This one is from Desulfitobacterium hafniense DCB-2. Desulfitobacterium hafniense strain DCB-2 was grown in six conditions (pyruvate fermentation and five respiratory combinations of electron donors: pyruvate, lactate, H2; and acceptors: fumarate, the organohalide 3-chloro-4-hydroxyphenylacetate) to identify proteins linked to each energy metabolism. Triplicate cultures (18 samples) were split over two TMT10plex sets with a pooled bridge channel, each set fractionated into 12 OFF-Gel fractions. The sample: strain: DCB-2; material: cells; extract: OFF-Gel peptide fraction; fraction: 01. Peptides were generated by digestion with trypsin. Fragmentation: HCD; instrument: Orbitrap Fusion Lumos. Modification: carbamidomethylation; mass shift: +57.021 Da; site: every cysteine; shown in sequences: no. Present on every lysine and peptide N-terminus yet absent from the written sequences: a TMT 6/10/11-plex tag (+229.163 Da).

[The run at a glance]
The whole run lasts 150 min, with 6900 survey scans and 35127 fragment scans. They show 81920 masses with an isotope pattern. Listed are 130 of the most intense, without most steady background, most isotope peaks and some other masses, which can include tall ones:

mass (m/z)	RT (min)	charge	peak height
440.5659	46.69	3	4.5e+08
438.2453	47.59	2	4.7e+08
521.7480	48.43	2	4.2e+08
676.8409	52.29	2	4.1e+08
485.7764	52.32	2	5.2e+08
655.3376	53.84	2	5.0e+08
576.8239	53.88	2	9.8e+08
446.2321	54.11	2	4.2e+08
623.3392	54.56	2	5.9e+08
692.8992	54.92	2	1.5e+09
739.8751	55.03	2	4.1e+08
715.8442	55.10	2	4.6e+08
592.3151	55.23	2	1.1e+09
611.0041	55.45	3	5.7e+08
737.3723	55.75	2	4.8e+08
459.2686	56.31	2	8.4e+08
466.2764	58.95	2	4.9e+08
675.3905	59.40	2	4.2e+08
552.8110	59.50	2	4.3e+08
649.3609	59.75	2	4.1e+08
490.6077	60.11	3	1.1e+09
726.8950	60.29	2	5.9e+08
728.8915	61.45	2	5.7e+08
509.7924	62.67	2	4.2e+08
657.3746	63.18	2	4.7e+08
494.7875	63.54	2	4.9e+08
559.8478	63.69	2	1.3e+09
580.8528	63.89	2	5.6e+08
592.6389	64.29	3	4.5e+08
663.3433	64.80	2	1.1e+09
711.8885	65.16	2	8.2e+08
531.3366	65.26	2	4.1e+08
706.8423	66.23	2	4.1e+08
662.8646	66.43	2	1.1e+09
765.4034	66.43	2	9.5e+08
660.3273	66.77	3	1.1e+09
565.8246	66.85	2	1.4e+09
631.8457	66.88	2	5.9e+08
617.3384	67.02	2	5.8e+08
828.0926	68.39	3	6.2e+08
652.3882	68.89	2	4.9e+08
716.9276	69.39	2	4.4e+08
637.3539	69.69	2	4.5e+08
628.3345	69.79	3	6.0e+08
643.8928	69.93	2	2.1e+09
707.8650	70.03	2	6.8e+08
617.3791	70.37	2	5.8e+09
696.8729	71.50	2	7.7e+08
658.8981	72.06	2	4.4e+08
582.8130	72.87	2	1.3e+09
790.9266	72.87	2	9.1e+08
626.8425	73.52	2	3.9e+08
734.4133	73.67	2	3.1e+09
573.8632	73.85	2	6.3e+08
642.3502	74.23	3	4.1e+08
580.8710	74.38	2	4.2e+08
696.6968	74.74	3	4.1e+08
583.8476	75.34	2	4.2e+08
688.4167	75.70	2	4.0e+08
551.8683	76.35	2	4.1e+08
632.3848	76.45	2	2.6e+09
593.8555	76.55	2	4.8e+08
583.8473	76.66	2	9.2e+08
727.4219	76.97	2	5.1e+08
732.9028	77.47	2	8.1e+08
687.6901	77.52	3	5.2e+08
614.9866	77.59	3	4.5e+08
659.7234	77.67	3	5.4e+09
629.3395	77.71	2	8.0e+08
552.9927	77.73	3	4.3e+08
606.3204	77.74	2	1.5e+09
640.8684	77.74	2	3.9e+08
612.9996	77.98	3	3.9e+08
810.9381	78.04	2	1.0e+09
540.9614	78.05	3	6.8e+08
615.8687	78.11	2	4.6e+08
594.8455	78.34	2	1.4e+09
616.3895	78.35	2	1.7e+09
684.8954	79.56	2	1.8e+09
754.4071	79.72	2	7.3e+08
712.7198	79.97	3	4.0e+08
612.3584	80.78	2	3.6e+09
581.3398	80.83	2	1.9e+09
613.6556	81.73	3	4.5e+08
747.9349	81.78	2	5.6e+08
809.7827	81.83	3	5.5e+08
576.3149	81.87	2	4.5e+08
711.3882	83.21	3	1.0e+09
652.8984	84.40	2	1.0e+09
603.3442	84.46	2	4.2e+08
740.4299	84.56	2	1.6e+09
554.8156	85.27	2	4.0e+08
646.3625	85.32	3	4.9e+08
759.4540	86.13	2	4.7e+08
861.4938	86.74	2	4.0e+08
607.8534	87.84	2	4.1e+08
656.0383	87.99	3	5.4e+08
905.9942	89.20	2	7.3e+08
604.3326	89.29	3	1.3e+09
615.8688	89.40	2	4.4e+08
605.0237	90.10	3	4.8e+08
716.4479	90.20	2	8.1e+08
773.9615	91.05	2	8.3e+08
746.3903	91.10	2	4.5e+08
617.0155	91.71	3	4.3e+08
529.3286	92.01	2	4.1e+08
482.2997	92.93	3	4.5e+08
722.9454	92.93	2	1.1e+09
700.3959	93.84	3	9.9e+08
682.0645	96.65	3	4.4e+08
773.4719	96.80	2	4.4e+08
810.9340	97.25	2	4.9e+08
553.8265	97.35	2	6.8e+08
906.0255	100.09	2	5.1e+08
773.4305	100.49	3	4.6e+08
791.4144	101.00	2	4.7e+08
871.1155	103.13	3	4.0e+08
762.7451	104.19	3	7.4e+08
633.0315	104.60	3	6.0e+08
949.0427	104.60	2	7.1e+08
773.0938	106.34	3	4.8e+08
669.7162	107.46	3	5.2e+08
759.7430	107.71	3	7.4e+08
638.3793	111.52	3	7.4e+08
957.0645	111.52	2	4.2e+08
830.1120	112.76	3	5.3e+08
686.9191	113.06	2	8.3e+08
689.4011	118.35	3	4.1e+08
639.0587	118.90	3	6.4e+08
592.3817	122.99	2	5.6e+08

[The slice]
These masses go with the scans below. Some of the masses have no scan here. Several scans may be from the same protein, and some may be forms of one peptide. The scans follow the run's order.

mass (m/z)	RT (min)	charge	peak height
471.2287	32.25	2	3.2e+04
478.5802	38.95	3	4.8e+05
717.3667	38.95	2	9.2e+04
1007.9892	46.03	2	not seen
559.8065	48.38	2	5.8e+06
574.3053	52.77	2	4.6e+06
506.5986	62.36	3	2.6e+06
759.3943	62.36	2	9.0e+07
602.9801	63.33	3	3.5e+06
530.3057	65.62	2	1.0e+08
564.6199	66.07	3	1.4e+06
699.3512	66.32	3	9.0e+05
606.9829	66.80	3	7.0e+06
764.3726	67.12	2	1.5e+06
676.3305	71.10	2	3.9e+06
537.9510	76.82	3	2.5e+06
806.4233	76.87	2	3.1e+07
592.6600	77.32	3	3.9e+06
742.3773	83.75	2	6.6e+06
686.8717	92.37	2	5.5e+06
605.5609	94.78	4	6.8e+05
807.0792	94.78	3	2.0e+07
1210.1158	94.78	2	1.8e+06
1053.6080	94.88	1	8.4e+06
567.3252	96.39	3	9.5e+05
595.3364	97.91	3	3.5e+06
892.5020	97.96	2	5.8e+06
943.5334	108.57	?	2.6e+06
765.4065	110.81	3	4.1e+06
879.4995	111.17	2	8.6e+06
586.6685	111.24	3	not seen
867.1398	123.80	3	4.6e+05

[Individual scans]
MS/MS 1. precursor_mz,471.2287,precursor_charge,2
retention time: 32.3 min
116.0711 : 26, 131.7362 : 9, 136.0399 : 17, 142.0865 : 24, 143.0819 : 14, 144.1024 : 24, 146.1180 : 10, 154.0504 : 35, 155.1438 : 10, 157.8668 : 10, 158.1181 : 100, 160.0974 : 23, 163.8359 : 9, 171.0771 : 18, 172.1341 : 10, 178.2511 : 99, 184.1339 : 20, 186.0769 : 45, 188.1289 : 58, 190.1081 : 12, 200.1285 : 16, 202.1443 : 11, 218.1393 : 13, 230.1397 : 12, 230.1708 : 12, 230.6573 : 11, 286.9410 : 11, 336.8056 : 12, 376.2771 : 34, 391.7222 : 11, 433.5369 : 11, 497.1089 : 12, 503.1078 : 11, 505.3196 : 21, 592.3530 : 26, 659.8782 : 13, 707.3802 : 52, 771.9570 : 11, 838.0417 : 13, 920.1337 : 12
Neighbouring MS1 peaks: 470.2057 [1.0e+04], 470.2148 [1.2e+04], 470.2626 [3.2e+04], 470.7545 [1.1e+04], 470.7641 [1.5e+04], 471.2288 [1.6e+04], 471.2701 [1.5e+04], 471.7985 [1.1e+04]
Assignments: none made
Best match: unknown

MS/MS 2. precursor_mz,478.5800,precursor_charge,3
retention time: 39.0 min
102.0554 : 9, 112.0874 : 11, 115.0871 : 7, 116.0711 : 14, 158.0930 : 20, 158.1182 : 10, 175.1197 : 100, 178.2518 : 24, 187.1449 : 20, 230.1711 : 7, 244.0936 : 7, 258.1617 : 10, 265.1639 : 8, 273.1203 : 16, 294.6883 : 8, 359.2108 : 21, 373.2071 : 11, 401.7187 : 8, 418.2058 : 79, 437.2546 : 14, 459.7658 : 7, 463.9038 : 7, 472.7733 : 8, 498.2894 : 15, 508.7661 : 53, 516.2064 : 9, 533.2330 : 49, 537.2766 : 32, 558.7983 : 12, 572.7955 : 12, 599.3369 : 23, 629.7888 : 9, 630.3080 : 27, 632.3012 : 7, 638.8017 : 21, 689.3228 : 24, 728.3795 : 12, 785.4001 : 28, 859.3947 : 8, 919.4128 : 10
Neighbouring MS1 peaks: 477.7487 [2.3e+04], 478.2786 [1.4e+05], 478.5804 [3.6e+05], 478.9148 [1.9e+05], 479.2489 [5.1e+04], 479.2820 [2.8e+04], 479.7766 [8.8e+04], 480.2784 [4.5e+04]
Assignments: 175.12 [y1] | 418.21 [y4] | 533.23 [y5] | 632.30 [y6] | 689.32 [y7] | 919.41 [y9] | 359.21 [b1] | 258.16 [b2²⁺] | 373.21 [b4²⁺] | 401.72 [b5²⁺] | 508.77 [b7²⁺] | 537.28 [b8²⁺] | 572.80 [b9²⁺] | 630.31 [b10²⁺] | 158.09 [y1-NH3] | 273.12 [y2-NH3] | 516.21 [y5-NH3] | 498.29 [b2-NH3] | 599.34 [b3-NH3] | 728.38 [b4-NH3] | 785.40 [b5-NH3] | 244.09 [int. DGA] | 102.06 [imm(E)] | 112.09 [imm(R-NH3)] | 230.17 [tag ion]
Best match: ERTEGVDGADR
Reliability: firm, 99%
Protein: Tfp pilus assembly protein ATPase PilM-like protein (Dhaf_3549, B8FQA6)

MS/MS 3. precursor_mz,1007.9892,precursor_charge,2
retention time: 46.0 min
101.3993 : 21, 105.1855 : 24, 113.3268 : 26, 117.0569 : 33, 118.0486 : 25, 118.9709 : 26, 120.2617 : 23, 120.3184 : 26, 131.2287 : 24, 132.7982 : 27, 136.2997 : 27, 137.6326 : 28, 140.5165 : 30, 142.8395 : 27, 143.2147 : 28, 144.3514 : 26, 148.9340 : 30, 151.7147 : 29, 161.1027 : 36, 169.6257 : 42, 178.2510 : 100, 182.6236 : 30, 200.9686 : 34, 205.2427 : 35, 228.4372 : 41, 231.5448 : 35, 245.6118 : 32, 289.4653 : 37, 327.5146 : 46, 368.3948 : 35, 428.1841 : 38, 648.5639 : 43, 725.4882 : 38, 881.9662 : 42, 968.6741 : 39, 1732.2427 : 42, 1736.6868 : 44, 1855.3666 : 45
Assignments: none made
Best match: none found

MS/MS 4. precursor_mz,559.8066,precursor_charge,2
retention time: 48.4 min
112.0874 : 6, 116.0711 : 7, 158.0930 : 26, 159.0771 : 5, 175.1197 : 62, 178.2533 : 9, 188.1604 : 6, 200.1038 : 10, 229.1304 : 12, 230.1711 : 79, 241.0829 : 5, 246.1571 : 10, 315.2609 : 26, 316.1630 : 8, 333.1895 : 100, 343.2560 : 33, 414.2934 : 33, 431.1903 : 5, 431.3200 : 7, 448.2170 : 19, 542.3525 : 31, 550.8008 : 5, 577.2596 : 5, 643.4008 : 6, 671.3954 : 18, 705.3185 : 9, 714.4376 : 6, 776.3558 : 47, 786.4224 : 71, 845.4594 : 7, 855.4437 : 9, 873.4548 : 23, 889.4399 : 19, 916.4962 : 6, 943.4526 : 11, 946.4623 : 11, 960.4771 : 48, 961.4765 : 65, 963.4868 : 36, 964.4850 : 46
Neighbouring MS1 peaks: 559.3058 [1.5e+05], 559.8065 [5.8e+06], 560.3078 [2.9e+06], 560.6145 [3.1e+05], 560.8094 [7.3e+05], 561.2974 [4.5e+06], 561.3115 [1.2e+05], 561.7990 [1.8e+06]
Assignments: 175.12 [y1] | 246.16 [y2] | 333.19 [y3] | 448.22 [y4] | 577.26 [y5] | 705.32 [y6] | 776.36 [y7] | 343.26 [b1] | 414.29 [b2] | 542.35 [b3] | 671.40 [b4] | 786.42 [b5] | 873.45 [b6] | 158.09 [y1-NH3] | 229.13 [y2-NH3] | 316.16 [y3-NH3] | 431.19 [y4-NH3] | 855.44 [b6-H2O] | 315.26 [a1] | 643.40 [a4] | 845.46 [a6] | 550.80 [p-H2O²⁺] | 159.08 [int. SA] | 200.10 [int. AQ] | 112.09 [imm(R-NH3)] | 230.17 [tag ion]
Best match: IAQEDSAR
Reliability: firm, 99%
Protein: Putative competence-damage inducible protein (cinA, B8G081)

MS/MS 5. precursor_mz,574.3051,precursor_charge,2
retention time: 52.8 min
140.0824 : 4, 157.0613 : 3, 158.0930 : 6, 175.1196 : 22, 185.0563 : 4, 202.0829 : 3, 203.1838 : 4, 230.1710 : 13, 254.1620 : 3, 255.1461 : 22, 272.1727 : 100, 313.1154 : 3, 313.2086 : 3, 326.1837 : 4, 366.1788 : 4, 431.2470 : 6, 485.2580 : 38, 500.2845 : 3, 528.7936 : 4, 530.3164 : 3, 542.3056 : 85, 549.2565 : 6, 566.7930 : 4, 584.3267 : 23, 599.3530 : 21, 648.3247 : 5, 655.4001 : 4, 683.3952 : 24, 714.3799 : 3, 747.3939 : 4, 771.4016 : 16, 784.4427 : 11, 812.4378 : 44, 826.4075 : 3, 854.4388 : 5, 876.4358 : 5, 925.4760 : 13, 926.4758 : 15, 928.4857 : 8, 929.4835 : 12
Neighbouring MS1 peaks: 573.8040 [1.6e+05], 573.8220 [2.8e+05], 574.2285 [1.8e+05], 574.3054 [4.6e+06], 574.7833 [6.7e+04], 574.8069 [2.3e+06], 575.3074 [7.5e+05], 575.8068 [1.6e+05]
Assignments: 175.12 [y1] | 272.17 [y2] | 500.28 [y4] | 599.35 [y5] | 714.38 [y6] | 771.40 [y7] | 549.26 [b3] | 648.32 [b4] | 747.39 [b5] | 876.44 [b6] | 158.09 [y1-NH3] | 254.16 [y2-H2O] | 255.15 [y2-NH3] | 485.26 [b3-CH4SO] | 584.33 [b4-CH4SO] | 683.40 [b5-CH4SO] | 812.44 [b6-CH4SO] | 542.31 [p-CH4SO²⁺] | 230.17 [tag ion]
Best match: M[+15.9949]GDVVEPR
Reliability: firm, 99%
Protein: DNA gyrase subunit B (gyrB, B8FXX0)

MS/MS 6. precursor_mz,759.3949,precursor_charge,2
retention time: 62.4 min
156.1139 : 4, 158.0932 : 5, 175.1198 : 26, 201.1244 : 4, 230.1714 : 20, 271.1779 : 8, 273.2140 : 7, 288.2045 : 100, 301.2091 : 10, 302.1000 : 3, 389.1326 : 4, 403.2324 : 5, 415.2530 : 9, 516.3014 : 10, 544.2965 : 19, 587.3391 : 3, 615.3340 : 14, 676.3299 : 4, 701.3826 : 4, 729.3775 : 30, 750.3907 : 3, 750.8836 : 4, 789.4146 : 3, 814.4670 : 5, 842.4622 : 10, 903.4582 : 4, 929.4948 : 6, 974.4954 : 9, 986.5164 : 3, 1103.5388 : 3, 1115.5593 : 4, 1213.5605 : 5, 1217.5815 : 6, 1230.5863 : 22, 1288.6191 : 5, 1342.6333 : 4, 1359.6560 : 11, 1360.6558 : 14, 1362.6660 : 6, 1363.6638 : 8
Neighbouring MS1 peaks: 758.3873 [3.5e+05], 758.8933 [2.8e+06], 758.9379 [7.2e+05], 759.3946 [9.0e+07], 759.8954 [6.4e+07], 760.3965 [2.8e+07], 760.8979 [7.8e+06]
Assignments: 175.12 [y1] | 288.20 [y2] | 403.23 [y3] | 676.33 [y6] | 789.41 [y7] | 903.46 [y8] | 974.50 [y9] | 1103.54 [y10] | 1217.58 [y11] | 301.21 [b1] | 415.25 [b2] | 544.30 [b3] | 615.33 [b4] | 729.38 [b5] | 842.46 [b6] | 929.49 [b7] | 986.52 [b8] | 1115.56 [b9] | 1230.59 [b10] | 158.09 [y1-NH3] | 271.18 [y2-NH3] | 1213.56 [b10-NH3] | 273.21 [a1] | 516.30 [a3] | 587.34 [a4] | 701.38 [a5] | 814.47 [a6] | 750.39 [p-H2O²⁺] | 750.88 [p-NH3²⁺] | 201.12 [int. LS] | 302.10 [int. GED] | 389.13 [int. SGED] | 230.17 [tag ion]
Best match: ANEANLSGEDIR
Reliability: firm, 99%
Protein: DNA gyrase subunit B (gyrB, B8FXX0)

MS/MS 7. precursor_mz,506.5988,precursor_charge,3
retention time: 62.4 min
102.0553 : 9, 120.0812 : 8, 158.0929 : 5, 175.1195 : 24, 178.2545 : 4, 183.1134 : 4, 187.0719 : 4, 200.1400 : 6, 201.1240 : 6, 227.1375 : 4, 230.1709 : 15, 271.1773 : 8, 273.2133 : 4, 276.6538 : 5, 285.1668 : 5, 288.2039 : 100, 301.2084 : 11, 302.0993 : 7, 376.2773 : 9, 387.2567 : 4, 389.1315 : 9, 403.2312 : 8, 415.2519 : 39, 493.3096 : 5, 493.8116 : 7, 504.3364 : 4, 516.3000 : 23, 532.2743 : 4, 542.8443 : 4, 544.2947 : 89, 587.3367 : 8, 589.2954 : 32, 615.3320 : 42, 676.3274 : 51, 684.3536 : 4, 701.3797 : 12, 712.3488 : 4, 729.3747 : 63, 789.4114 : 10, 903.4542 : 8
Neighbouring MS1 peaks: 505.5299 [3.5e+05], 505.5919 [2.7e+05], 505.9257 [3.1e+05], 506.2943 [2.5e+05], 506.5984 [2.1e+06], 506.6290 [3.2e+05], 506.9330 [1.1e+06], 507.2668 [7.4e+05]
The same neutral mass as scan 6, at another charge and at about the same time. Recurring here: scan 6's b4, b5, y1, y2, y3, y6, y7 and y8.
Assignments: 175.12 [y1] | 288.20 [y2] | 403.23 [y3] | 532.27 [y4] | 589.30 [y5] | 676.33 [y6] | 789.41 [y7] | 903.45 [y8] | 301.21 [b1] | 415.25 [b2] | 544.29 [b3] | 615.33 [b4] | 729.37 [b5] | 158.09 [y1-NH3] | 271.18 [y2-NH3] | 712.35 [b5-NH3] | 273.21 [a1] | 387.26 [a2] | 516.30 [a3] | 587.34 [a4] | 701.38 [a5] | 183.11 [int. LS-H2O] | 187.07 [int. GE] | 201.12 [int. LS] | 302.10 [int. GED] | 389.13 [int. SGED] | 102.06 [imm(E)] | 230.17 [tag ion]
Best match: ANEANLSGEDIR
Reliability: firm, 99%
Protein: DNA gyrase subunit B (gyrB, B8FXX0)

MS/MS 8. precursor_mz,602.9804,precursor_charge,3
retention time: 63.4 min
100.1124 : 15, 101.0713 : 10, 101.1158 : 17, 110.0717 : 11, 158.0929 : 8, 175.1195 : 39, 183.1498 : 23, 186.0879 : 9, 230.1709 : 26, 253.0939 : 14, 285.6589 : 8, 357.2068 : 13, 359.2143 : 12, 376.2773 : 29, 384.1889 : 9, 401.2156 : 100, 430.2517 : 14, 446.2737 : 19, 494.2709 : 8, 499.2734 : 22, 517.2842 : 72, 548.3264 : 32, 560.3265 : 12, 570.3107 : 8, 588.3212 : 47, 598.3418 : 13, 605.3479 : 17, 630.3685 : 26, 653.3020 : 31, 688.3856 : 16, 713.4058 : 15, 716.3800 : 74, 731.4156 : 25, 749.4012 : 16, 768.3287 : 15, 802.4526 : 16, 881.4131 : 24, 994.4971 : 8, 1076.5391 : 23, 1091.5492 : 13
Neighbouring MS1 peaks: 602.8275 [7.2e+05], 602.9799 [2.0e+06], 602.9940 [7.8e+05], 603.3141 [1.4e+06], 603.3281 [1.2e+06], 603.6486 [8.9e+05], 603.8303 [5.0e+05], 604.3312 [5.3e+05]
Assignments: 175.12 [y1] | 401.22 [y3] | 653.30 [y5] | 768.33 [y6] | 881.41 [y7] | 994.50 [y8] | 1091.55 [y9] | 359.21 [b1] | 430.25 [b2] | 517.28 [b3] | 588.32 [b4] | 716.38 [b5] | 158.09 [y1-NH3] | 384.19 [y3-NH3] | 499.27 [b3-H2O] | 570.31 [b4-H2O] | 560.33 [a4] | 688.39 [a5] | 253.09 [int. DH] | 101.07 [imm(Q)] | 110.07 [imm(H)] | 230.17 [tag ion]
Best match: EASAQPILDHDPER
Reliability: firm, 99%
Protein: acetyl-CoA C-acetyltransferase (Dhaf_0602, B8FV22)

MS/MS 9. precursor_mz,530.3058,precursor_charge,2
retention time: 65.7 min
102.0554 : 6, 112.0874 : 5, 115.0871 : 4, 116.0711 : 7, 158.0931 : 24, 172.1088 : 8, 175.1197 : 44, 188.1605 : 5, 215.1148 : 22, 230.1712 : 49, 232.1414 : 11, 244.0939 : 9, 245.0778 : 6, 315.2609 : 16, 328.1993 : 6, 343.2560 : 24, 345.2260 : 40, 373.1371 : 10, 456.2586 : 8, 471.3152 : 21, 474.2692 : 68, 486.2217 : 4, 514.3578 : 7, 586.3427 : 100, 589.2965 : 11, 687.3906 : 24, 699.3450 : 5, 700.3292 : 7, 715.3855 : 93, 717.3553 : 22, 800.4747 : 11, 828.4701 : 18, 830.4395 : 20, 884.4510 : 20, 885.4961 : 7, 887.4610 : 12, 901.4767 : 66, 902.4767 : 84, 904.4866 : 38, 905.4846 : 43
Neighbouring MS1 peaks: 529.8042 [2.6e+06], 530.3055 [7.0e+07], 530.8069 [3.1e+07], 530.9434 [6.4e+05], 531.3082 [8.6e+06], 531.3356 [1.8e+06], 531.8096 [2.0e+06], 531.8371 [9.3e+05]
Assignments: 175.12 [y1] | 232.14 [y2] | 345.23 [y3] | 474.27 [y4] | 589.30 [y5] | 717.36 [y6] | 343.26 [b1] | 471.32 [b2] | 586.34 [b3] | 715.39 [b4] | 828.47 [b5] | 885.50 [b6] | 158.09 [y1-NH3] | 215.11 [y2-NH3] | 328.20 [y3-NH3] | 456.26 [y4-H2O] | 699.35 [y6-H2O] | 700.33 [y6-NH3] | 315.26 [a1] | 687.39 [a4] | 800.47 [a5] | 244.09 [int. QD] | 245.08 [int. DE] | 373.14 [int. QDE] | 486.22 [int. QDEI] | 102.06 [imm(E)] | 112.09 [imm(R-NH3)] | 230.17 [tag ion]
Best match: LQDEIGR
Reliability: firm, 99%
Protein: DNA gyrase subunit B (gyrB, B8FXX0)

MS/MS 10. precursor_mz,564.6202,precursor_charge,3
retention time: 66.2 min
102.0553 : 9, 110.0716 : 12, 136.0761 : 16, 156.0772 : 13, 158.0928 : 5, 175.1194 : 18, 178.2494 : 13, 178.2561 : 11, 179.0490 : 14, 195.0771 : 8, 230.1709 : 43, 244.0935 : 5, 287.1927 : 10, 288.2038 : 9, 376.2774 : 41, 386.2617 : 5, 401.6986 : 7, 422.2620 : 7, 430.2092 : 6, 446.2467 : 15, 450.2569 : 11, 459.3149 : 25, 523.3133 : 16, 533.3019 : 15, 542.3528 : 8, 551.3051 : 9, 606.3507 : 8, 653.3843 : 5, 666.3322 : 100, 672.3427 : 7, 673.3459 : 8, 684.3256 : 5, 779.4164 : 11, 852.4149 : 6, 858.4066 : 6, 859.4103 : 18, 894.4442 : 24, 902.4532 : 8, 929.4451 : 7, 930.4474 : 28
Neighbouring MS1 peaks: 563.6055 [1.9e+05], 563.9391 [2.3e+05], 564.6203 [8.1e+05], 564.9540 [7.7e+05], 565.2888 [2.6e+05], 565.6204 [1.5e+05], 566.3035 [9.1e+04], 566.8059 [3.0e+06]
Assignments: 376.28 [y1] | 523.31 [y2] | 287.19 [b1] | 450.26 [b2] | 551.31 [b3] | 666.33 [b4] | 779.42 [b5] | 894.44 [b6] | 459.31 [y2-CH4SO] | 606.35 [y3-CH4SO] | 422.26 [a2] | 244.09 [int. DQ] | 136.08 [imm(Y)] | 230.17 [tag ion]
Best match: GYTDIDQM[+15.9949]M[+15.9949]K
Reliability: firm, 99%
Protein: Addiction module antitoxin, RelB/DinJ family (Dhaf_3187, B8G1F5)

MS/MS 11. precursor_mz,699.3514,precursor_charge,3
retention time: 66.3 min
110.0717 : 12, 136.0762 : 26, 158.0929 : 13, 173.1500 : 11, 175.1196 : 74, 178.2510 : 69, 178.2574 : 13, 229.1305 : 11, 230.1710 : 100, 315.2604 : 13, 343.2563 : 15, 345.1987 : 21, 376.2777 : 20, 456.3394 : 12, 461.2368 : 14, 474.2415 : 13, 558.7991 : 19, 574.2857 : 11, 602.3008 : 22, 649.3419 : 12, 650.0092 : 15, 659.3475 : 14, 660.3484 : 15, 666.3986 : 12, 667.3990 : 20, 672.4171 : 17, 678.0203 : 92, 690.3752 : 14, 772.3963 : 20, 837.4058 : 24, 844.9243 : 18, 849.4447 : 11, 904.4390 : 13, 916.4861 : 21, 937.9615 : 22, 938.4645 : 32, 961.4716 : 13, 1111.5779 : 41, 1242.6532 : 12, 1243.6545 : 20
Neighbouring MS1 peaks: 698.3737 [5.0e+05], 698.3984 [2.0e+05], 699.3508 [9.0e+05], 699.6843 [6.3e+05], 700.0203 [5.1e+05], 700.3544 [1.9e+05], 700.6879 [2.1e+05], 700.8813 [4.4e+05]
Assignments: 175.12 [y1] | 345.20 [b1] | 474.24 [b2] | 602.30 [b3] | 461.24 [b5²⁺] | 574.29 [b7²⁺] | 961.47 [b14²⁺] | 158.09 [y1-NH3] | 229.13 [y2-NH3] | 772.40 [y7-CH4SO] | 1111.58 [y10-CH4SO] | 904.44 [b5-NH3] | 678.02 [p-CH4SO³⁺] | 136.08 [imm(Y)] | 230.17 [tag ion]
Best match: DEQYRPEISM[+15.9949]ENLAR
Reliability: good, 90%
Protein: acetyl-CoA C-acetyltransferase (Dhaf_0602, B8FV22)

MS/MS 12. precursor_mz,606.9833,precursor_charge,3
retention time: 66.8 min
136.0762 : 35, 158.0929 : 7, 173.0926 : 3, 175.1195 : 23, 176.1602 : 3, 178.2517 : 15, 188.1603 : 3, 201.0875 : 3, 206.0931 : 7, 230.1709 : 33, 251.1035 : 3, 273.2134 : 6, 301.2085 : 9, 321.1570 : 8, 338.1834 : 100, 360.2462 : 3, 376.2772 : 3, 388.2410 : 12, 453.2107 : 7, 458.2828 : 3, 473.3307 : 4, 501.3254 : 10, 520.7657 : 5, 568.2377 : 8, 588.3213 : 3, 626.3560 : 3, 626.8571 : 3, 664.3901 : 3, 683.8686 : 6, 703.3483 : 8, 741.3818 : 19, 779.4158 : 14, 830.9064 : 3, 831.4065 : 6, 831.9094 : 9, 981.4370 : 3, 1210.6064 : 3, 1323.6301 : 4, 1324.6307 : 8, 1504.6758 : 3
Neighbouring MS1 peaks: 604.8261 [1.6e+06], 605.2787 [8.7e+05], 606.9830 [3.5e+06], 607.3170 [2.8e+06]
Assignments: 175.12 [y1] | 338.18 [y2] | 453.21 [y3] | 568.24 [y4] | 520.77 [y6²⁺] | 301.21 [b1] | 388.24 [b2] | 501.33 [b3] | 664.39 [b4] | 779.42 [b5] | 626.36 [b7²⁺] | 683.87 [b8²⁺] | 741.38 [b9²⁺] | 158.09 [y1-NH3] | 321.16 [y2-NH3] | 273.21 [a1] | 360.25 [a2] | 473.33 [a3] | 588.32 [int. DKD] | 703.35 [int. DKDD] | 136.08 [imm(Y)] | 230.17 [tag ion] | 626.86 [b7²⁺ M+1]
Best match: ASLYDKDDDYR
Reliability: firm, 99%
Protein: PDZ domain-containing protein (Dhaf_3382, B8G2Q0)

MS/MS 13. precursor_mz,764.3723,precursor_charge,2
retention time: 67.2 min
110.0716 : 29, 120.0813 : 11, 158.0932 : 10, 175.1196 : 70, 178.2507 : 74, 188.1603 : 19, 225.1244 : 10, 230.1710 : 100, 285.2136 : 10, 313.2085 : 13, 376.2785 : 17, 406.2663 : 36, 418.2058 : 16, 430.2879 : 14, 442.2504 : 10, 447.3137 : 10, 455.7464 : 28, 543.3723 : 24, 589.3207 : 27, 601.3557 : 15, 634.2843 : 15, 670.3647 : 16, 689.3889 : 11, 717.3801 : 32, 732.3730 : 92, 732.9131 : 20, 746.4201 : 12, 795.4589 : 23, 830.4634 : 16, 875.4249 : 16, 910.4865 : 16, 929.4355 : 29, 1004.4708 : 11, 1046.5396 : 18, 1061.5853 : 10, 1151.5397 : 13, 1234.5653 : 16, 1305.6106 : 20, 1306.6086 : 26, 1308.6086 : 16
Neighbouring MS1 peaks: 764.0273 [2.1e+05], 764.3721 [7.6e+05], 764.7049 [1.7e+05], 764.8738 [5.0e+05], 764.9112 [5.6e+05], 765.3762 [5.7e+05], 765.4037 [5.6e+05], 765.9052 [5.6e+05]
Assignments: 175.12 [y1] | 418.21 [y3] | 634.28 [y5] | 875.42 [y7] | 1004.47 [y8] | 1151.54 [y9] | 158.09 [y1-NH3] | 589.32 [b3-CH4SO] | 717.38 [b4-CH4SO] | 830.46 [b5-CH4SO] | 1046.54 [b7-CH4SO] | 732.37 [p-CH4SO²⁺] | 120.08 [imm(F)] | 230.17 [tag ion]
Best match: M[+15.9949]FEQLSEQDR
Reliability: good, 95%
Protein: PF13835 domain protein (Dhaf_0669, B8FVU8)

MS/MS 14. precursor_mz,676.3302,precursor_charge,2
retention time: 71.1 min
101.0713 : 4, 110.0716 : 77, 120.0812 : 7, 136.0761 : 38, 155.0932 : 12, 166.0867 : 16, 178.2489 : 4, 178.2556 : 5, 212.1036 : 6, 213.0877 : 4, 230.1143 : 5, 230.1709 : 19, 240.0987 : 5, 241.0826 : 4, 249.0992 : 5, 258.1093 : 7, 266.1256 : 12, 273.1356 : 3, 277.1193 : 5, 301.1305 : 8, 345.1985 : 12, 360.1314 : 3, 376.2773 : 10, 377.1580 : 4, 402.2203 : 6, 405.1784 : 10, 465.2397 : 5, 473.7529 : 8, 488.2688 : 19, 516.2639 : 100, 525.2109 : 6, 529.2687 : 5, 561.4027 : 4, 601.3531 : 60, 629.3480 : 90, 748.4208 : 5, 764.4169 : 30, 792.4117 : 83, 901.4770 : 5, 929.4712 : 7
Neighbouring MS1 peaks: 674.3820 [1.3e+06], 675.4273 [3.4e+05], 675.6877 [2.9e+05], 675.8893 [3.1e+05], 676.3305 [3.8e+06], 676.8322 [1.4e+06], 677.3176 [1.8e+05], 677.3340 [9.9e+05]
Assignments: 166.09 [y1] | 345.20 [b1] | 402.22 [b2] | 516.26 [b3] | 629.35 [b4] | 792.41 [b5] | 929.47 [b6] | 465.24 [b6²⁺] | 529.27 [b7²⁺] | 277.12 [y2-H2O] | 405.18 [y3-H2O] | 488.27 [a3] | 601.35 [a4] | 764.42 [a5] | 901.48 [a6] | 230.11 [int. QE-CO] | 240.10 [int. QE-H2O] | 258.11 [int. QE] | 266.13 [int. HQ] | 273.14 [int. YH-CO] | 301.13 [int. YH] | 101.07 [imm(Q)] | 110.07 [imm(H)] | 120.08 [imm(F)] | 136.08 [imm(Y)] | 230.17 [tag ion]
Best match: DGNIYHQEF
Reliability: firm, 99%
Protein: DNA gyrase subunit B (gyrB, B8FXX0)

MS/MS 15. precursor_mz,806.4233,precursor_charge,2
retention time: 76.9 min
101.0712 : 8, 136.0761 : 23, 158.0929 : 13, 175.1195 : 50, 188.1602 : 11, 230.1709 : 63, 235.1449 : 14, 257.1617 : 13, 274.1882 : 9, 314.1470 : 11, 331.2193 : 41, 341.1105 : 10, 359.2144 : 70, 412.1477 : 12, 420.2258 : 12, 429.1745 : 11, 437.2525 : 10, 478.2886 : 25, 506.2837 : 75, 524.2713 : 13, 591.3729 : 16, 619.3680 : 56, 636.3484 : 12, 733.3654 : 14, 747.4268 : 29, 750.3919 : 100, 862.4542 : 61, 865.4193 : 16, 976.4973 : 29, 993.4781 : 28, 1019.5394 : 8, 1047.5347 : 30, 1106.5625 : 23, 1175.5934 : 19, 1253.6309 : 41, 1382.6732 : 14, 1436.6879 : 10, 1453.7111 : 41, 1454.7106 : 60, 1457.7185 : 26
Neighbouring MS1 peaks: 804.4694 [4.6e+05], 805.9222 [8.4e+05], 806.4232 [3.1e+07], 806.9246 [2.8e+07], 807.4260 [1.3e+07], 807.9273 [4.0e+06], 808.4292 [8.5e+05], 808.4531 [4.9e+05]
Assignments: 175.12 [y1] | 274.19 [y2] | 437.25 [y3] | 636.35 [y5] | 750.39 [y6] | 865.42 [y7] | 993.48 [y8] | 1106.56 [y9] | 1253.63 [y10] | 359.21 [b1] | 506.28 [b2] | 619.37 [b3] | 747.43 [b4] | 862.45 [b5] | 976.50 [b6] | 1047.53 [b7] | 1175.59 [b8] | 158.09 [y1-NH3] | 257.16 [y2-NH3] | 420.23 [y3-NH3] | 733.37 [y6-NH3] | 331.22 [a1] | 478.29 [a2] | 591.37 [a3] | 1019.54 [a7] | 314.15 [int. NAQ] | 429.17 [int. QDNA] | 101.07 [imm(Q)] | 136.08 [imm(Y)] | 230.17 [tag ion]
Best match: EFIQDNAQYVR
Reliability: firm, 99%
Protein: DNA gyrase subunit B (gyrB, B8FXX0)

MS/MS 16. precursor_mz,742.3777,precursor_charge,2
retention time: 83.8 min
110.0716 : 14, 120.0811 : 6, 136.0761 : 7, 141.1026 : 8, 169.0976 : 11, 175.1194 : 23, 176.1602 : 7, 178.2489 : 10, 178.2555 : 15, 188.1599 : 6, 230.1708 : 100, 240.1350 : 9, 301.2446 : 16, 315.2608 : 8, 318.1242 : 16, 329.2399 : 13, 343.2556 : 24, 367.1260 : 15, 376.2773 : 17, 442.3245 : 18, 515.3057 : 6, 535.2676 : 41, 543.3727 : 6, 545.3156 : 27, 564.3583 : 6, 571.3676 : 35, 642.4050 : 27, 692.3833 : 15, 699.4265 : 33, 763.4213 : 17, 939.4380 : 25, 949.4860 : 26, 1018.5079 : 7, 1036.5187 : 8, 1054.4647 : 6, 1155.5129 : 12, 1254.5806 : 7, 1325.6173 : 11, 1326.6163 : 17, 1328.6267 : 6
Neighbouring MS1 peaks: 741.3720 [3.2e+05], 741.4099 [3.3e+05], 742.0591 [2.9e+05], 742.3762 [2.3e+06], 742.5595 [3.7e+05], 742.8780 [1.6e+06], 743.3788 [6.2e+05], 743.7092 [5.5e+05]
Assignments: 175.12 [y1] | 535.27 [y4] | 939.44 [y8] | 1054.46 [y9] | 1155.51 [y10] | 329.24 [b1] | 545.32 [b3] | 692.38 [b4] | 763.42 [b5] | 949.49 [b7] | 1036.52 [b8] | 318.12 [y2-NH3] | 1018.51 [b8-H2O] | 301.24 [a1] | 120.08 [imm(F)] | 230.17 [tag ion]
Best match: VTDFAADSLCR
Reliability: firm, 99%
Protein: Tfp pilus assembly protein ATPase PilM-like protein (Dhaf_3549, B8FQA6)

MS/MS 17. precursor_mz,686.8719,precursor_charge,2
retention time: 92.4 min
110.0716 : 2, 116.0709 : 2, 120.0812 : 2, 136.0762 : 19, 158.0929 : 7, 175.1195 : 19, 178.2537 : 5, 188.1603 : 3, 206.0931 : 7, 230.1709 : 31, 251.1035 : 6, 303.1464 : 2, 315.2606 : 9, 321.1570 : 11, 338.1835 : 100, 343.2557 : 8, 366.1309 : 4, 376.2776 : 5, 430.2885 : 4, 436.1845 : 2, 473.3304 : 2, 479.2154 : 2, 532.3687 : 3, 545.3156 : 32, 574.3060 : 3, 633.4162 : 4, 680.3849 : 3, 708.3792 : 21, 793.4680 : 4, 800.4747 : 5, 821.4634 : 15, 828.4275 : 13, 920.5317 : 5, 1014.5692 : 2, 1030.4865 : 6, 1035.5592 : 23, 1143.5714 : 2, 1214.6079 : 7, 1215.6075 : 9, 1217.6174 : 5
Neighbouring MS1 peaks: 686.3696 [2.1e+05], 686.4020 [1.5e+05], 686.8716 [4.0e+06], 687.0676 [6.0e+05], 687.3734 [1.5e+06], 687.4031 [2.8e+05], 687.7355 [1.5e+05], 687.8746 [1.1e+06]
Assignments: 175.12 [y1] | 338.18 [y2] | 828.43 [y6] | 1030.49 [y8] | 343.26 [b1] | 430.29 [b2] | 545.32 [b3] | 708.38 [b4] | 821.46 [b5] | 920.53 [b6] | 1035.56 [b7] | 158.09 [y1-NH3] | 321.16 [y2-NH3] | 436.18 [y3-NH3] | 315.26 [a1] | 680.38 [a4] | 793.47 [a5] | 366.13 [int. SDY] | 479.22 [int. SDYL] | 136.08 [imm(Y)] | 230.17 [tag ion]
Best match: ISDYLVDYR
Reliability: firm, 99%
Protein: Tfp pilus assembly protein ATPase PilM-like protein (Dhaf_3549, B8FQA6)

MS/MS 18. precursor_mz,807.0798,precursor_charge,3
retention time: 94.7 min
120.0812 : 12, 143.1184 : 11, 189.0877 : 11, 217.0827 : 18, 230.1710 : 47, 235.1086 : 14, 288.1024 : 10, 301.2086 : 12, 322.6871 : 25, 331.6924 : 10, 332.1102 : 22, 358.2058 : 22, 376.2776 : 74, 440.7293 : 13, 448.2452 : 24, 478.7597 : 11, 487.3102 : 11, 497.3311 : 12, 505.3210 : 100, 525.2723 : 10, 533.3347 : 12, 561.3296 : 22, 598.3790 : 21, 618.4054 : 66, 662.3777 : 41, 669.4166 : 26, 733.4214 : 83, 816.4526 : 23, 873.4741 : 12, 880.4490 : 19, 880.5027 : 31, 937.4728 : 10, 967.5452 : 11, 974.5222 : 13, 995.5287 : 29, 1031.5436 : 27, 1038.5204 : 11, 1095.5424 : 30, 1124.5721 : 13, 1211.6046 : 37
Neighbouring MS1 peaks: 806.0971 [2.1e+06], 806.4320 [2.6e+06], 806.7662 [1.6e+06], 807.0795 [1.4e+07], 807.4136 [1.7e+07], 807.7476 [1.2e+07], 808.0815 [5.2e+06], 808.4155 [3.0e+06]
Assignments: 376.28 [y1] | 505.32 [y2] | 618.41 [y3] | 880.50 [y5] | 995.53 [y6] | 1124.57 [y7] | 1211.60 [y8] | 301.21 [b1] | 448.25 [b2] | 561.33 [b3] | 662.38 [b4] | 733.42 [b5] | 880.45 [b6] | 937.47 [b7] | 1038.52 [b8] | 1095.54 [b9] | 487.31 [y2-H2O] | 497.33 [b3-CH4SO] | 598.38 [b4-CH4SO] | 669.42 [b5-CH4SO] | 816.45 [b6-CH4SO] | 873.47 [b7-CH4SO] | 974.52 [b8-CH4SO] | 1031.54 [b9-CH4SO] | 533.33 [a3] | 189.09 [int. SE-CO] | 217.08 [int. SE] | 332.11 [int. SED] | 120.08 [imm(F)] | 230.17 [tag ion]
Best match: AM[+15.9949]ITAM[+15.9949]GTGISEDFDIEK
Reliability: firm, 99%
Protein: DNA gyrase subunit B (gyrB, B8FXX0)

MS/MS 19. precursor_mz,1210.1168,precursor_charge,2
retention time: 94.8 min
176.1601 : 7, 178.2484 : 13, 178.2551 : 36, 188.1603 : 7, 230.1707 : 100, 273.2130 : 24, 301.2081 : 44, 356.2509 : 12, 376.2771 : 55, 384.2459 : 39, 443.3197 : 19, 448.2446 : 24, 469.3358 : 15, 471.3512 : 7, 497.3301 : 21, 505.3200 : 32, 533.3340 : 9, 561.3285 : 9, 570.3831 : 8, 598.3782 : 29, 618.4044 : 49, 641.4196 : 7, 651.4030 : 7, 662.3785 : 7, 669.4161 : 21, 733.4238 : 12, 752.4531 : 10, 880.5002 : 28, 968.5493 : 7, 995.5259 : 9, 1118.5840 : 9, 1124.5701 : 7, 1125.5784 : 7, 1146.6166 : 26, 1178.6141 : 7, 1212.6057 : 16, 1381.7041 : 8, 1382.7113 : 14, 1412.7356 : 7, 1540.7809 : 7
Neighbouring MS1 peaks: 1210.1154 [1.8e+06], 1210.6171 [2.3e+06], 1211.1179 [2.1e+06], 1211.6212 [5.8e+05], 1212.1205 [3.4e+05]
The same neutral mass as scan 18, at another charge and at about the same time. Shared peaks include scan 18's b3, b4, y1, y2, y3, y5, y6 and y7.
Assignments: 376.28 [y1] | 505.32 [y2] | 618.40 [y3] | 880.50 [y5] | 995.53 [y6] | 1124.57 [y7] | 1381.70 [y10] | 301.21 [b1] | 448.24 [b2] | 561.33 [b3] | 662.38 [b4] | 384.25 [b2-CH4SO] | 497.33 [b3-CH4SO] | 598.38 [b4-CH4SO] | 669.42 [b5-CH4SO] | 273.21 [a1] | 533.33 [a3] | 230.17 [tag ion] | 1125.58 [y7 M+1]
Best match: AM[+15.9949]ITAM[+15.9949]GTGISEDFDIEK
Reliability: firm, 99%
Protein: DNA gyrase subunit B (gyrB, B8FXX0)

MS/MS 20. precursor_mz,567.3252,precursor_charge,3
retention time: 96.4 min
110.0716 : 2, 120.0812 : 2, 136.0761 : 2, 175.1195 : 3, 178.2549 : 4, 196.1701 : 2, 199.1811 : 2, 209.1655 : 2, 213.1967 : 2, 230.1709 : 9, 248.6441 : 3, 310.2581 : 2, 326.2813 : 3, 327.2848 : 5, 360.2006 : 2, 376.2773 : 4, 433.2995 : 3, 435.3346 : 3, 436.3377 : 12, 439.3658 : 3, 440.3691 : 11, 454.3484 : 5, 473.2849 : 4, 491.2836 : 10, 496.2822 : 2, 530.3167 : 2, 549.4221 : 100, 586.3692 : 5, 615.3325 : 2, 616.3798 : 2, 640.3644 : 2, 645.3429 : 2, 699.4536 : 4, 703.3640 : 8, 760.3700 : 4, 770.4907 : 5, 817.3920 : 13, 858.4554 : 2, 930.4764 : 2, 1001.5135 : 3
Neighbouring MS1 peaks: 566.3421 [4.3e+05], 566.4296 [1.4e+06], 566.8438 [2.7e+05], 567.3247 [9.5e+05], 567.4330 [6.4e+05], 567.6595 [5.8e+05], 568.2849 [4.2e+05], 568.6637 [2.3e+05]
Assignments: 175.12 [y1] | 360.20 [y3] | 473.28 [y4] | 586.37 [y5] | 699.45 [y6] | 770.49 [y7] | 530.32 [b3] | 645.34 [b4] | 760.37 [b5] | 817.39 [b6] | 930.48 [b7] | 1001.51 [b8] | 230.17 [tag ion]
Best match: ATQDDGIAIILANR
Reliability: firm, 99%
Protein: Cytoplasmic chaperone TorD family protein (Dhaf_2340, B8FTD7)

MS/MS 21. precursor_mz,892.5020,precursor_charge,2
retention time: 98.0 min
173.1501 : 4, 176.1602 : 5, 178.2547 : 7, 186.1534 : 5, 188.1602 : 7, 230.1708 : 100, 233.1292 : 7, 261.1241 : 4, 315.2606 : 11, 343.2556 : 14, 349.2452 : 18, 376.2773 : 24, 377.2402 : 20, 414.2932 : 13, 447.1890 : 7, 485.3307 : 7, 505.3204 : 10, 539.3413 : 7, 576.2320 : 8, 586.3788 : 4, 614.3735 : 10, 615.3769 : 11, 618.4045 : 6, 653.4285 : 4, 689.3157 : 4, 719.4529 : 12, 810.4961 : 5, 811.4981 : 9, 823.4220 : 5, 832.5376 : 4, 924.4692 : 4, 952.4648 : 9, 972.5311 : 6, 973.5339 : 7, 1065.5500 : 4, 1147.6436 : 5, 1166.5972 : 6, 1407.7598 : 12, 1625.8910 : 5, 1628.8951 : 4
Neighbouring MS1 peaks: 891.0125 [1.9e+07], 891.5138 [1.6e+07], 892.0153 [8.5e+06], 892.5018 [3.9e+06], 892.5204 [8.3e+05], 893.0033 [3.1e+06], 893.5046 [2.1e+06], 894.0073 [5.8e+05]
Assignments: 376.28 [y1] | 505.32 [y2] | 618.40 [y3] | 719.45 [y4] | 832.54 [y5] | 1147.64 [y8] | 1407.76 [y10] | 377.24 [b1] | 823.42 [b5] | 952.46 [b6] | 1065.55 [b7] | 1166.60 [b8] | 349.25 [a1] | 924.47 [a6] | 447.19 [int. PYGE] | 576.23 [int. PYGEE] | 689.32 [int. PYGEEI] | 230.17 [tag ion]
Best match: FPYGEEITIEK
Reliability: firm, 99%
Protein: ExsB family protein (Dhaf_1385, B8G2C3)

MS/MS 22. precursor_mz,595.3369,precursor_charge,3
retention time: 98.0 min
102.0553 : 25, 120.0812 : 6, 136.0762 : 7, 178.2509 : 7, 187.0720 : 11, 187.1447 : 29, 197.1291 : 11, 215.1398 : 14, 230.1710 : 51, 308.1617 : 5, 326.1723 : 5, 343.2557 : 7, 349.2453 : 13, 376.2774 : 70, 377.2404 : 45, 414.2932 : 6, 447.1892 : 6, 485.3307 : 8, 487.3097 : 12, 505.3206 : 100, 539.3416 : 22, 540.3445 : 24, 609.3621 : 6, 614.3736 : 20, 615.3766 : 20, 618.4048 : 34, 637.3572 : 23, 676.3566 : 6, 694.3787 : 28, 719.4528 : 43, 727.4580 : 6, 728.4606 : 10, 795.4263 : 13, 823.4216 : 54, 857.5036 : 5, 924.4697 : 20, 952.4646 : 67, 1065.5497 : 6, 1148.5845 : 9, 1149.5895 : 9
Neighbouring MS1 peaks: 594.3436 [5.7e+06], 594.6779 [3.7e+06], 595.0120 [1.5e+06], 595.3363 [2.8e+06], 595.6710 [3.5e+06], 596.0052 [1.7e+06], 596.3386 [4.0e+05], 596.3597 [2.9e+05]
Same neutral mass as scan 21, at another charge and at about the same time. Recurring here: scan 21's b1, b5, b6, b7, y1, y2, y3 and y4.
Assignments: 376.28 [y1] | 505.32 [y2] | 618.40 [y3] | 719.45 [y4] | 377.24 [b1] | 637.36 [b3] | 694.38 [b4] | 823.42 [b5] | 952.46 [b6] | 1065.55 [b7] | 487.31 [y2-H2O] | 1148.58 [b8-H2O] | 349.25 [a1] | 609.36 [a3] | 795.43 [a5] | 924.47 [a6] | 187.07 [int. GE] | 187.14 [int. IT-CO] | 197.13 [int. IT-H2O] | 215.14 [int. IT] | 447.19 [int. PYGE] | 102.06 [imm(E)] | 120.08 [imm(F)] | 136.08 [imm(Y)] | 230.17 [tag ion] | 1149.59 [b8-H2O M+1]
Best match: FPYGEEITIEK
Reliability: firm, 99%
Protein: ExsB family protein (Dhaf_1385, B8G2C3)

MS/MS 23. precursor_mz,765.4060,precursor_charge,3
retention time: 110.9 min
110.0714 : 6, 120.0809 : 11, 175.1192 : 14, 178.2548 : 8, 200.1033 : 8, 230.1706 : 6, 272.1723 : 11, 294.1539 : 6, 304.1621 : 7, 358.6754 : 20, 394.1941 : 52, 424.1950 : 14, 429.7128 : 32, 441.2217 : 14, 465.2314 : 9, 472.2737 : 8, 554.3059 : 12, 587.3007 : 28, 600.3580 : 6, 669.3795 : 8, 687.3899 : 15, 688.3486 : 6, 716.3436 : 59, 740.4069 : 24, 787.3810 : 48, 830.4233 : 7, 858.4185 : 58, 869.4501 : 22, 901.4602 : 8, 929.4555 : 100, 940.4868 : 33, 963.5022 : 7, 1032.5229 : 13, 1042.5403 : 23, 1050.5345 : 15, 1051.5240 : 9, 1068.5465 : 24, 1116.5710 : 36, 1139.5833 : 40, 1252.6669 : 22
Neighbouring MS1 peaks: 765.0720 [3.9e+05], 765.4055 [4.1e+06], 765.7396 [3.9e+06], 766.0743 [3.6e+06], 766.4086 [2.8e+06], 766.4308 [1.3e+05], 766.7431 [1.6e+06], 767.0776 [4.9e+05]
Assignments: 175.12 [y1] | 304.16 [y2] | 441.22 [y3] | 554.31 [y4] | 740.41 [y6] | 869.45 [y7] | 940.49 [y8] | 1068.55 [y9] | 1139.58 [y10] | 1252.67 [y11] | 472.27 [b3] | 587.30 [b4] | 716.34 [b5] | 787.38 [b6] | 858.42 [b7] | 929.46 [b8] | 1042.54 [b9] | 424.20 [y3-NH3] | 1050.53 [y9-H2O] | 1051.52 [y9-NH3] | 688.35 [a5] | 830.42 [a7] | 901.46 [a8] | 200.10 [int. AQ] | 110.07 [imm(H)] | 230.17 [tag ion]
Best match: GNADEAAAILAQAESVIHER
Reliability: firm, 99%
Protein: Putative competence-damage inducible protein (cinA, B8G081)

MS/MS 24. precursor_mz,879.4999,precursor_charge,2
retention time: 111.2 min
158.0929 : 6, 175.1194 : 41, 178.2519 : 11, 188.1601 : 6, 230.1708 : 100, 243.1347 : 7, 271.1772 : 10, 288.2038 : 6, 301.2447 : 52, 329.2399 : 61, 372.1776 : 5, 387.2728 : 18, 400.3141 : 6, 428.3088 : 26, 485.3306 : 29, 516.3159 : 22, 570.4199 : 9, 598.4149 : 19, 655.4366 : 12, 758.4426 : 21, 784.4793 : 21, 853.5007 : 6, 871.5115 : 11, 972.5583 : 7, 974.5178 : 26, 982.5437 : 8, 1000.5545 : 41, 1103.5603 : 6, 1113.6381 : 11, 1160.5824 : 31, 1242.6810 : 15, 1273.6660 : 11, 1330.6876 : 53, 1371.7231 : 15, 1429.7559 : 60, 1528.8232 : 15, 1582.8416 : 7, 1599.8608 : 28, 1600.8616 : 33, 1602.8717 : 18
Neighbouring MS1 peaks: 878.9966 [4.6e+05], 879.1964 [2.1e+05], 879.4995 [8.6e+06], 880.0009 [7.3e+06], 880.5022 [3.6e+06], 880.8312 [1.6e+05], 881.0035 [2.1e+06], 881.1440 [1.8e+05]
Assignments: 175.12 [y1] | 288.20 [y2] | 387.27 [y3] | 516.32 [y4] | 758.44 [y6] | 974.52 [y8] | 1103.56 [y9] | 1160.58 [y10] | 1273.67 [y11] | 1330.69 [y12] | 1429.76 [y13] | 329.24 [b1] | 428.31 [b2] | 485.33 [b3] | 598.41 [b4] | 655.44 [b5] | 784.48 [b6] | 871.51 [b7] | 1000.55 [b8] | 1113.64 [b9] | 1242.68 [b10] | 1371.72 [b11] | 158.09 [y1-NH3] | 271.18 [y2-NH3] | 853.50 [b7-H2O] | 982.54 [b8-H2O] | 301.24 [a1] | 400.31 [a2] | 570.42 [a4] | 972.56 [a8] | 243.13 [int. EL] | 372.18 [int. ELE] | 230.17 [tag ion]
Best match: VVGLGESELEEVLR
Reliability: firm, 99%
Protein: Putative competence-damage inducible protein (cinA, B8G081)

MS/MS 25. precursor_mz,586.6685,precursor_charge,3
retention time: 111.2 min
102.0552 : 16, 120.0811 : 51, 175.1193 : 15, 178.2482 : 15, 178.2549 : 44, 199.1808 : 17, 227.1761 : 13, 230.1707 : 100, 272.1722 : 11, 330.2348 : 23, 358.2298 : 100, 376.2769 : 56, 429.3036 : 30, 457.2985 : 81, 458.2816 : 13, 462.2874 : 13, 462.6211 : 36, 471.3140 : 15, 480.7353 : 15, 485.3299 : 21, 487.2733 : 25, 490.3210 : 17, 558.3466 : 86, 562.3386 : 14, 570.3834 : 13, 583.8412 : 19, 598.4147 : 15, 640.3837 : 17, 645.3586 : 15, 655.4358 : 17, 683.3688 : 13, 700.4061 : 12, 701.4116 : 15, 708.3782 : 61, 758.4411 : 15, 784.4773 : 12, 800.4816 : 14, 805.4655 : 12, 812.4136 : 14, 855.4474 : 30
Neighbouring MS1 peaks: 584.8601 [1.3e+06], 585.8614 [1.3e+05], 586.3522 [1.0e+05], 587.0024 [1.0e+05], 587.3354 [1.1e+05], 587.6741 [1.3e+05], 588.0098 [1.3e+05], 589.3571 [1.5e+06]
Same neutral mass as scan 24, in a different charge state and at about the same time. Recurring here: that scan's b3, b4, b5, b6, y1 and y6.
Assignments: 175.12 [y1] | 645.36 [y5] | 758.44 [y6] | 485.33 [b3] | 598.41 [b4] | 655.44 [b5] | 784.48 [b6] | 102.06 [imm(E)] | 230.17 [tag ion]
Best match: VVGLGESELEEVLR
Reliability: good, 90%
Protein: Putative competence-damage inducible protein (cinA, B8G081)

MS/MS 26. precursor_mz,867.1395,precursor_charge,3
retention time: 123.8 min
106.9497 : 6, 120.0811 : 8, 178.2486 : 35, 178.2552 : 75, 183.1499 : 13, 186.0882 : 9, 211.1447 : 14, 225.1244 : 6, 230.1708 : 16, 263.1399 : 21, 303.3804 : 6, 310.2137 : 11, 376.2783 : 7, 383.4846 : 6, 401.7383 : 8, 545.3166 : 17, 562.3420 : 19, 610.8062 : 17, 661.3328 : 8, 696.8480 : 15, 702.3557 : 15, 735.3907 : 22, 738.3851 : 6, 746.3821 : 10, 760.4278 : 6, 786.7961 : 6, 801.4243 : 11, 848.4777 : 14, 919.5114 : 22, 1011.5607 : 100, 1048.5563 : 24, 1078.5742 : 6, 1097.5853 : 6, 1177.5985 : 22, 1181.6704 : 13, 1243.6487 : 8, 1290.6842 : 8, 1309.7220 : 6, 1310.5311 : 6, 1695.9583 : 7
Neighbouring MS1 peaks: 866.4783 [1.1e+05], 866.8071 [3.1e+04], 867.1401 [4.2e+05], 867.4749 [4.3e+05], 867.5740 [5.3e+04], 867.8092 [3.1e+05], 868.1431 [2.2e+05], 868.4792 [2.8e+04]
Assignments: 702.36 [y6] | 801.42 [y7] | 1011.56 [y9] | 1181.67 [y11] | 1309.72 [y12] | 545.32 [b3] | 735.39 [b4] | 848.48 [b5] | 919.51 [b6] | 1048.56 [b7] | 1177.60 [b8] | 1290.68 [b9] | 183.15 [int. IP-CO] | 186.09 [int. QG] | 211.14 [int. IP] | 310.21 [int. PLV] | 230.17 [tag ion]
Best match: SVEW[+3.9949]LAEELQGIPLVVENQGR
Reliability: good, 90%
Protein: PDZ domain-containing protein (Dhaf_3382, B8G2Q0)

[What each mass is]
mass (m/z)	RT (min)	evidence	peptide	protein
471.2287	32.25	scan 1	unknown	-
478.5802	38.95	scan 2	ERTEGVDGADR	Tfp pilus assembly protein ATPase PilM-like protein (B8FQA6)
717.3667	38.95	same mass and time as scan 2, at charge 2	ERTEGVDGADR	Tfp pilus assembly protein ATPase PilM-like protein (B8FQA6)
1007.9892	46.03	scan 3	unknown	-
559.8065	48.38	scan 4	IAQEDSAR	cinA
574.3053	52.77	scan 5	M[+15.9949]GDVVEPR	gyrB
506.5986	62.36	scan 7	ANEANLSGEDIR	gyrB
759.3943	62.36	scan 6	ANEANLSGEDIR	gyrB
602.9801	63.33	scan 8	EASAQPILDHDPER	acetyl-CoA C-acetyltransferase (B8FV22)
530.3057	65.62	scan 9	LQDEIGR	gyrB
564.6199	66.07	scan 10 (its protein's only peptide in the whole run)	GYTDIDQM[+15.9949]M[+15.9949]K	Addiction module antitoxin, RelB/DinJ family (B8G1F5) (rests on one peptide)
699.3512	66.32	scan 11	DEQYRPEISM[+15.9949]ENLAR	acetyl-CoA C-acetyltransferase (B8FV22)
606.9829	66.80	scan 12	ASLYDKDDDYR	PDZ domain-containing protein (B8G2Q0)
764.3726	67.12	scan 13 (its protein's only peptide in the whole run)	M[+15.9949]FEQLSEQDR	PF13835 domain protein (B8FVU8) (rests on one peptide)
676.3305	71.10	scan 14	DGNIYHQEF	gyrB
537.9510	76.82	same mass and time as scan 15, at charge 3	EFIQDNAQYVR	gyrB
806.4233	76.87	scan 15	EFIQDNAQYVR	gyrB
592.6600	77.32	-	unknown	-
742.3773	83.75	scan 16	VTDFAADSLCR	Tfp pilus assembly protein ATPase PilM-like protein (B8FQA6)
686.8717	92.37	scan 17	ISDYLVDYR	Tfp pilus assembly protein ATPase PilM-like protein (B8FQA6)
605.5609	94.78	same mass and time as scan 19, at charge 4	AM[+15.9949]ITAM[+15.9949]GTGISEDFDIEK	gyrB
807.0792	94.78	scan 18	AM[+15.9949]ITAM[+15.9949]GTGISEDFDIEK	gyrB
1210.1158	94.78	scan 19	AM[+15.9949]ITAM[+15.9949]GTGISEDFDIEK	gyrB
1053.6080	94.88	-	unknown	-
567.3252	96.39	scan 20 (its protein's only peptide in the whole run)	ATQDDGIAIILANR	Cytoplasmic chaperone TorD family protein (B8FTD7) (rests on one peptide)
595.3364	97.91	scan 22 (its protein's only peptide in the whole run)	FPYGEEITIEK	ExsB family protein (B8G2C3) (rests on one peptide)
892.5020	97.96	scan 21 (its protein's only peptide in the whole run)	FPYGEEITIEK	ExsB family protein (B8G2C3) (rests on one peptide)
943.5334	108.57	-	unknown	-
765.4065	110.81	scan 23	GNADEAAAILAQAESVIHER	cinA
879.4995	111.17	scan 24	VVGLGESELEEVLR	cinA
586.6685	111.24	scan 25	VVGLGESELEEVLR	cinA
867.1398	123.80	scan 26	SVEW[+3.9949]LAEELQGIPLVVENQGR	PDZ domain-containing protein (B8G2Q0)

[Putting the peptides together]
- Scans 2, 16 and 17: 3 peptides of Tfp pilus assembly protein ATPase PilM-like protein (Dhaf_3549, B8FQA6). These scans cover residues 126-134, 175-185 and 246-256 of its 353 residues.
- Scans 4, 23, 24 and 25: 3 peptides of Putative competence-damage inducible protein (cinA, B8G081). These scans cover residues 171-178, 186-199 and 226-245 of its 415 residues.
- Scans 5, 6, 7, 9, 14, 15, 18 and 19: 6 peptides of DNA gyrase subunit B (gyrB, B8FXX0). These scans cover residues 147-155, 316-327, 480-497, 565-571, 621-628 and 630-640 of its 644 residues.
- Scans 8 and 11: 2 peptides of acetyl-CoA C-acetyltransferase (Dhaf_0602, B8FV22). These scans cover residues 230-244 and 359-372 of its 435 residues.
- Scans 12 and 26: 2 peptides of PDZ domain-containing protein (Dhaf_3382, B8G2Q0). These scans cover residues 107-117 and 405-425 of its 442 residues.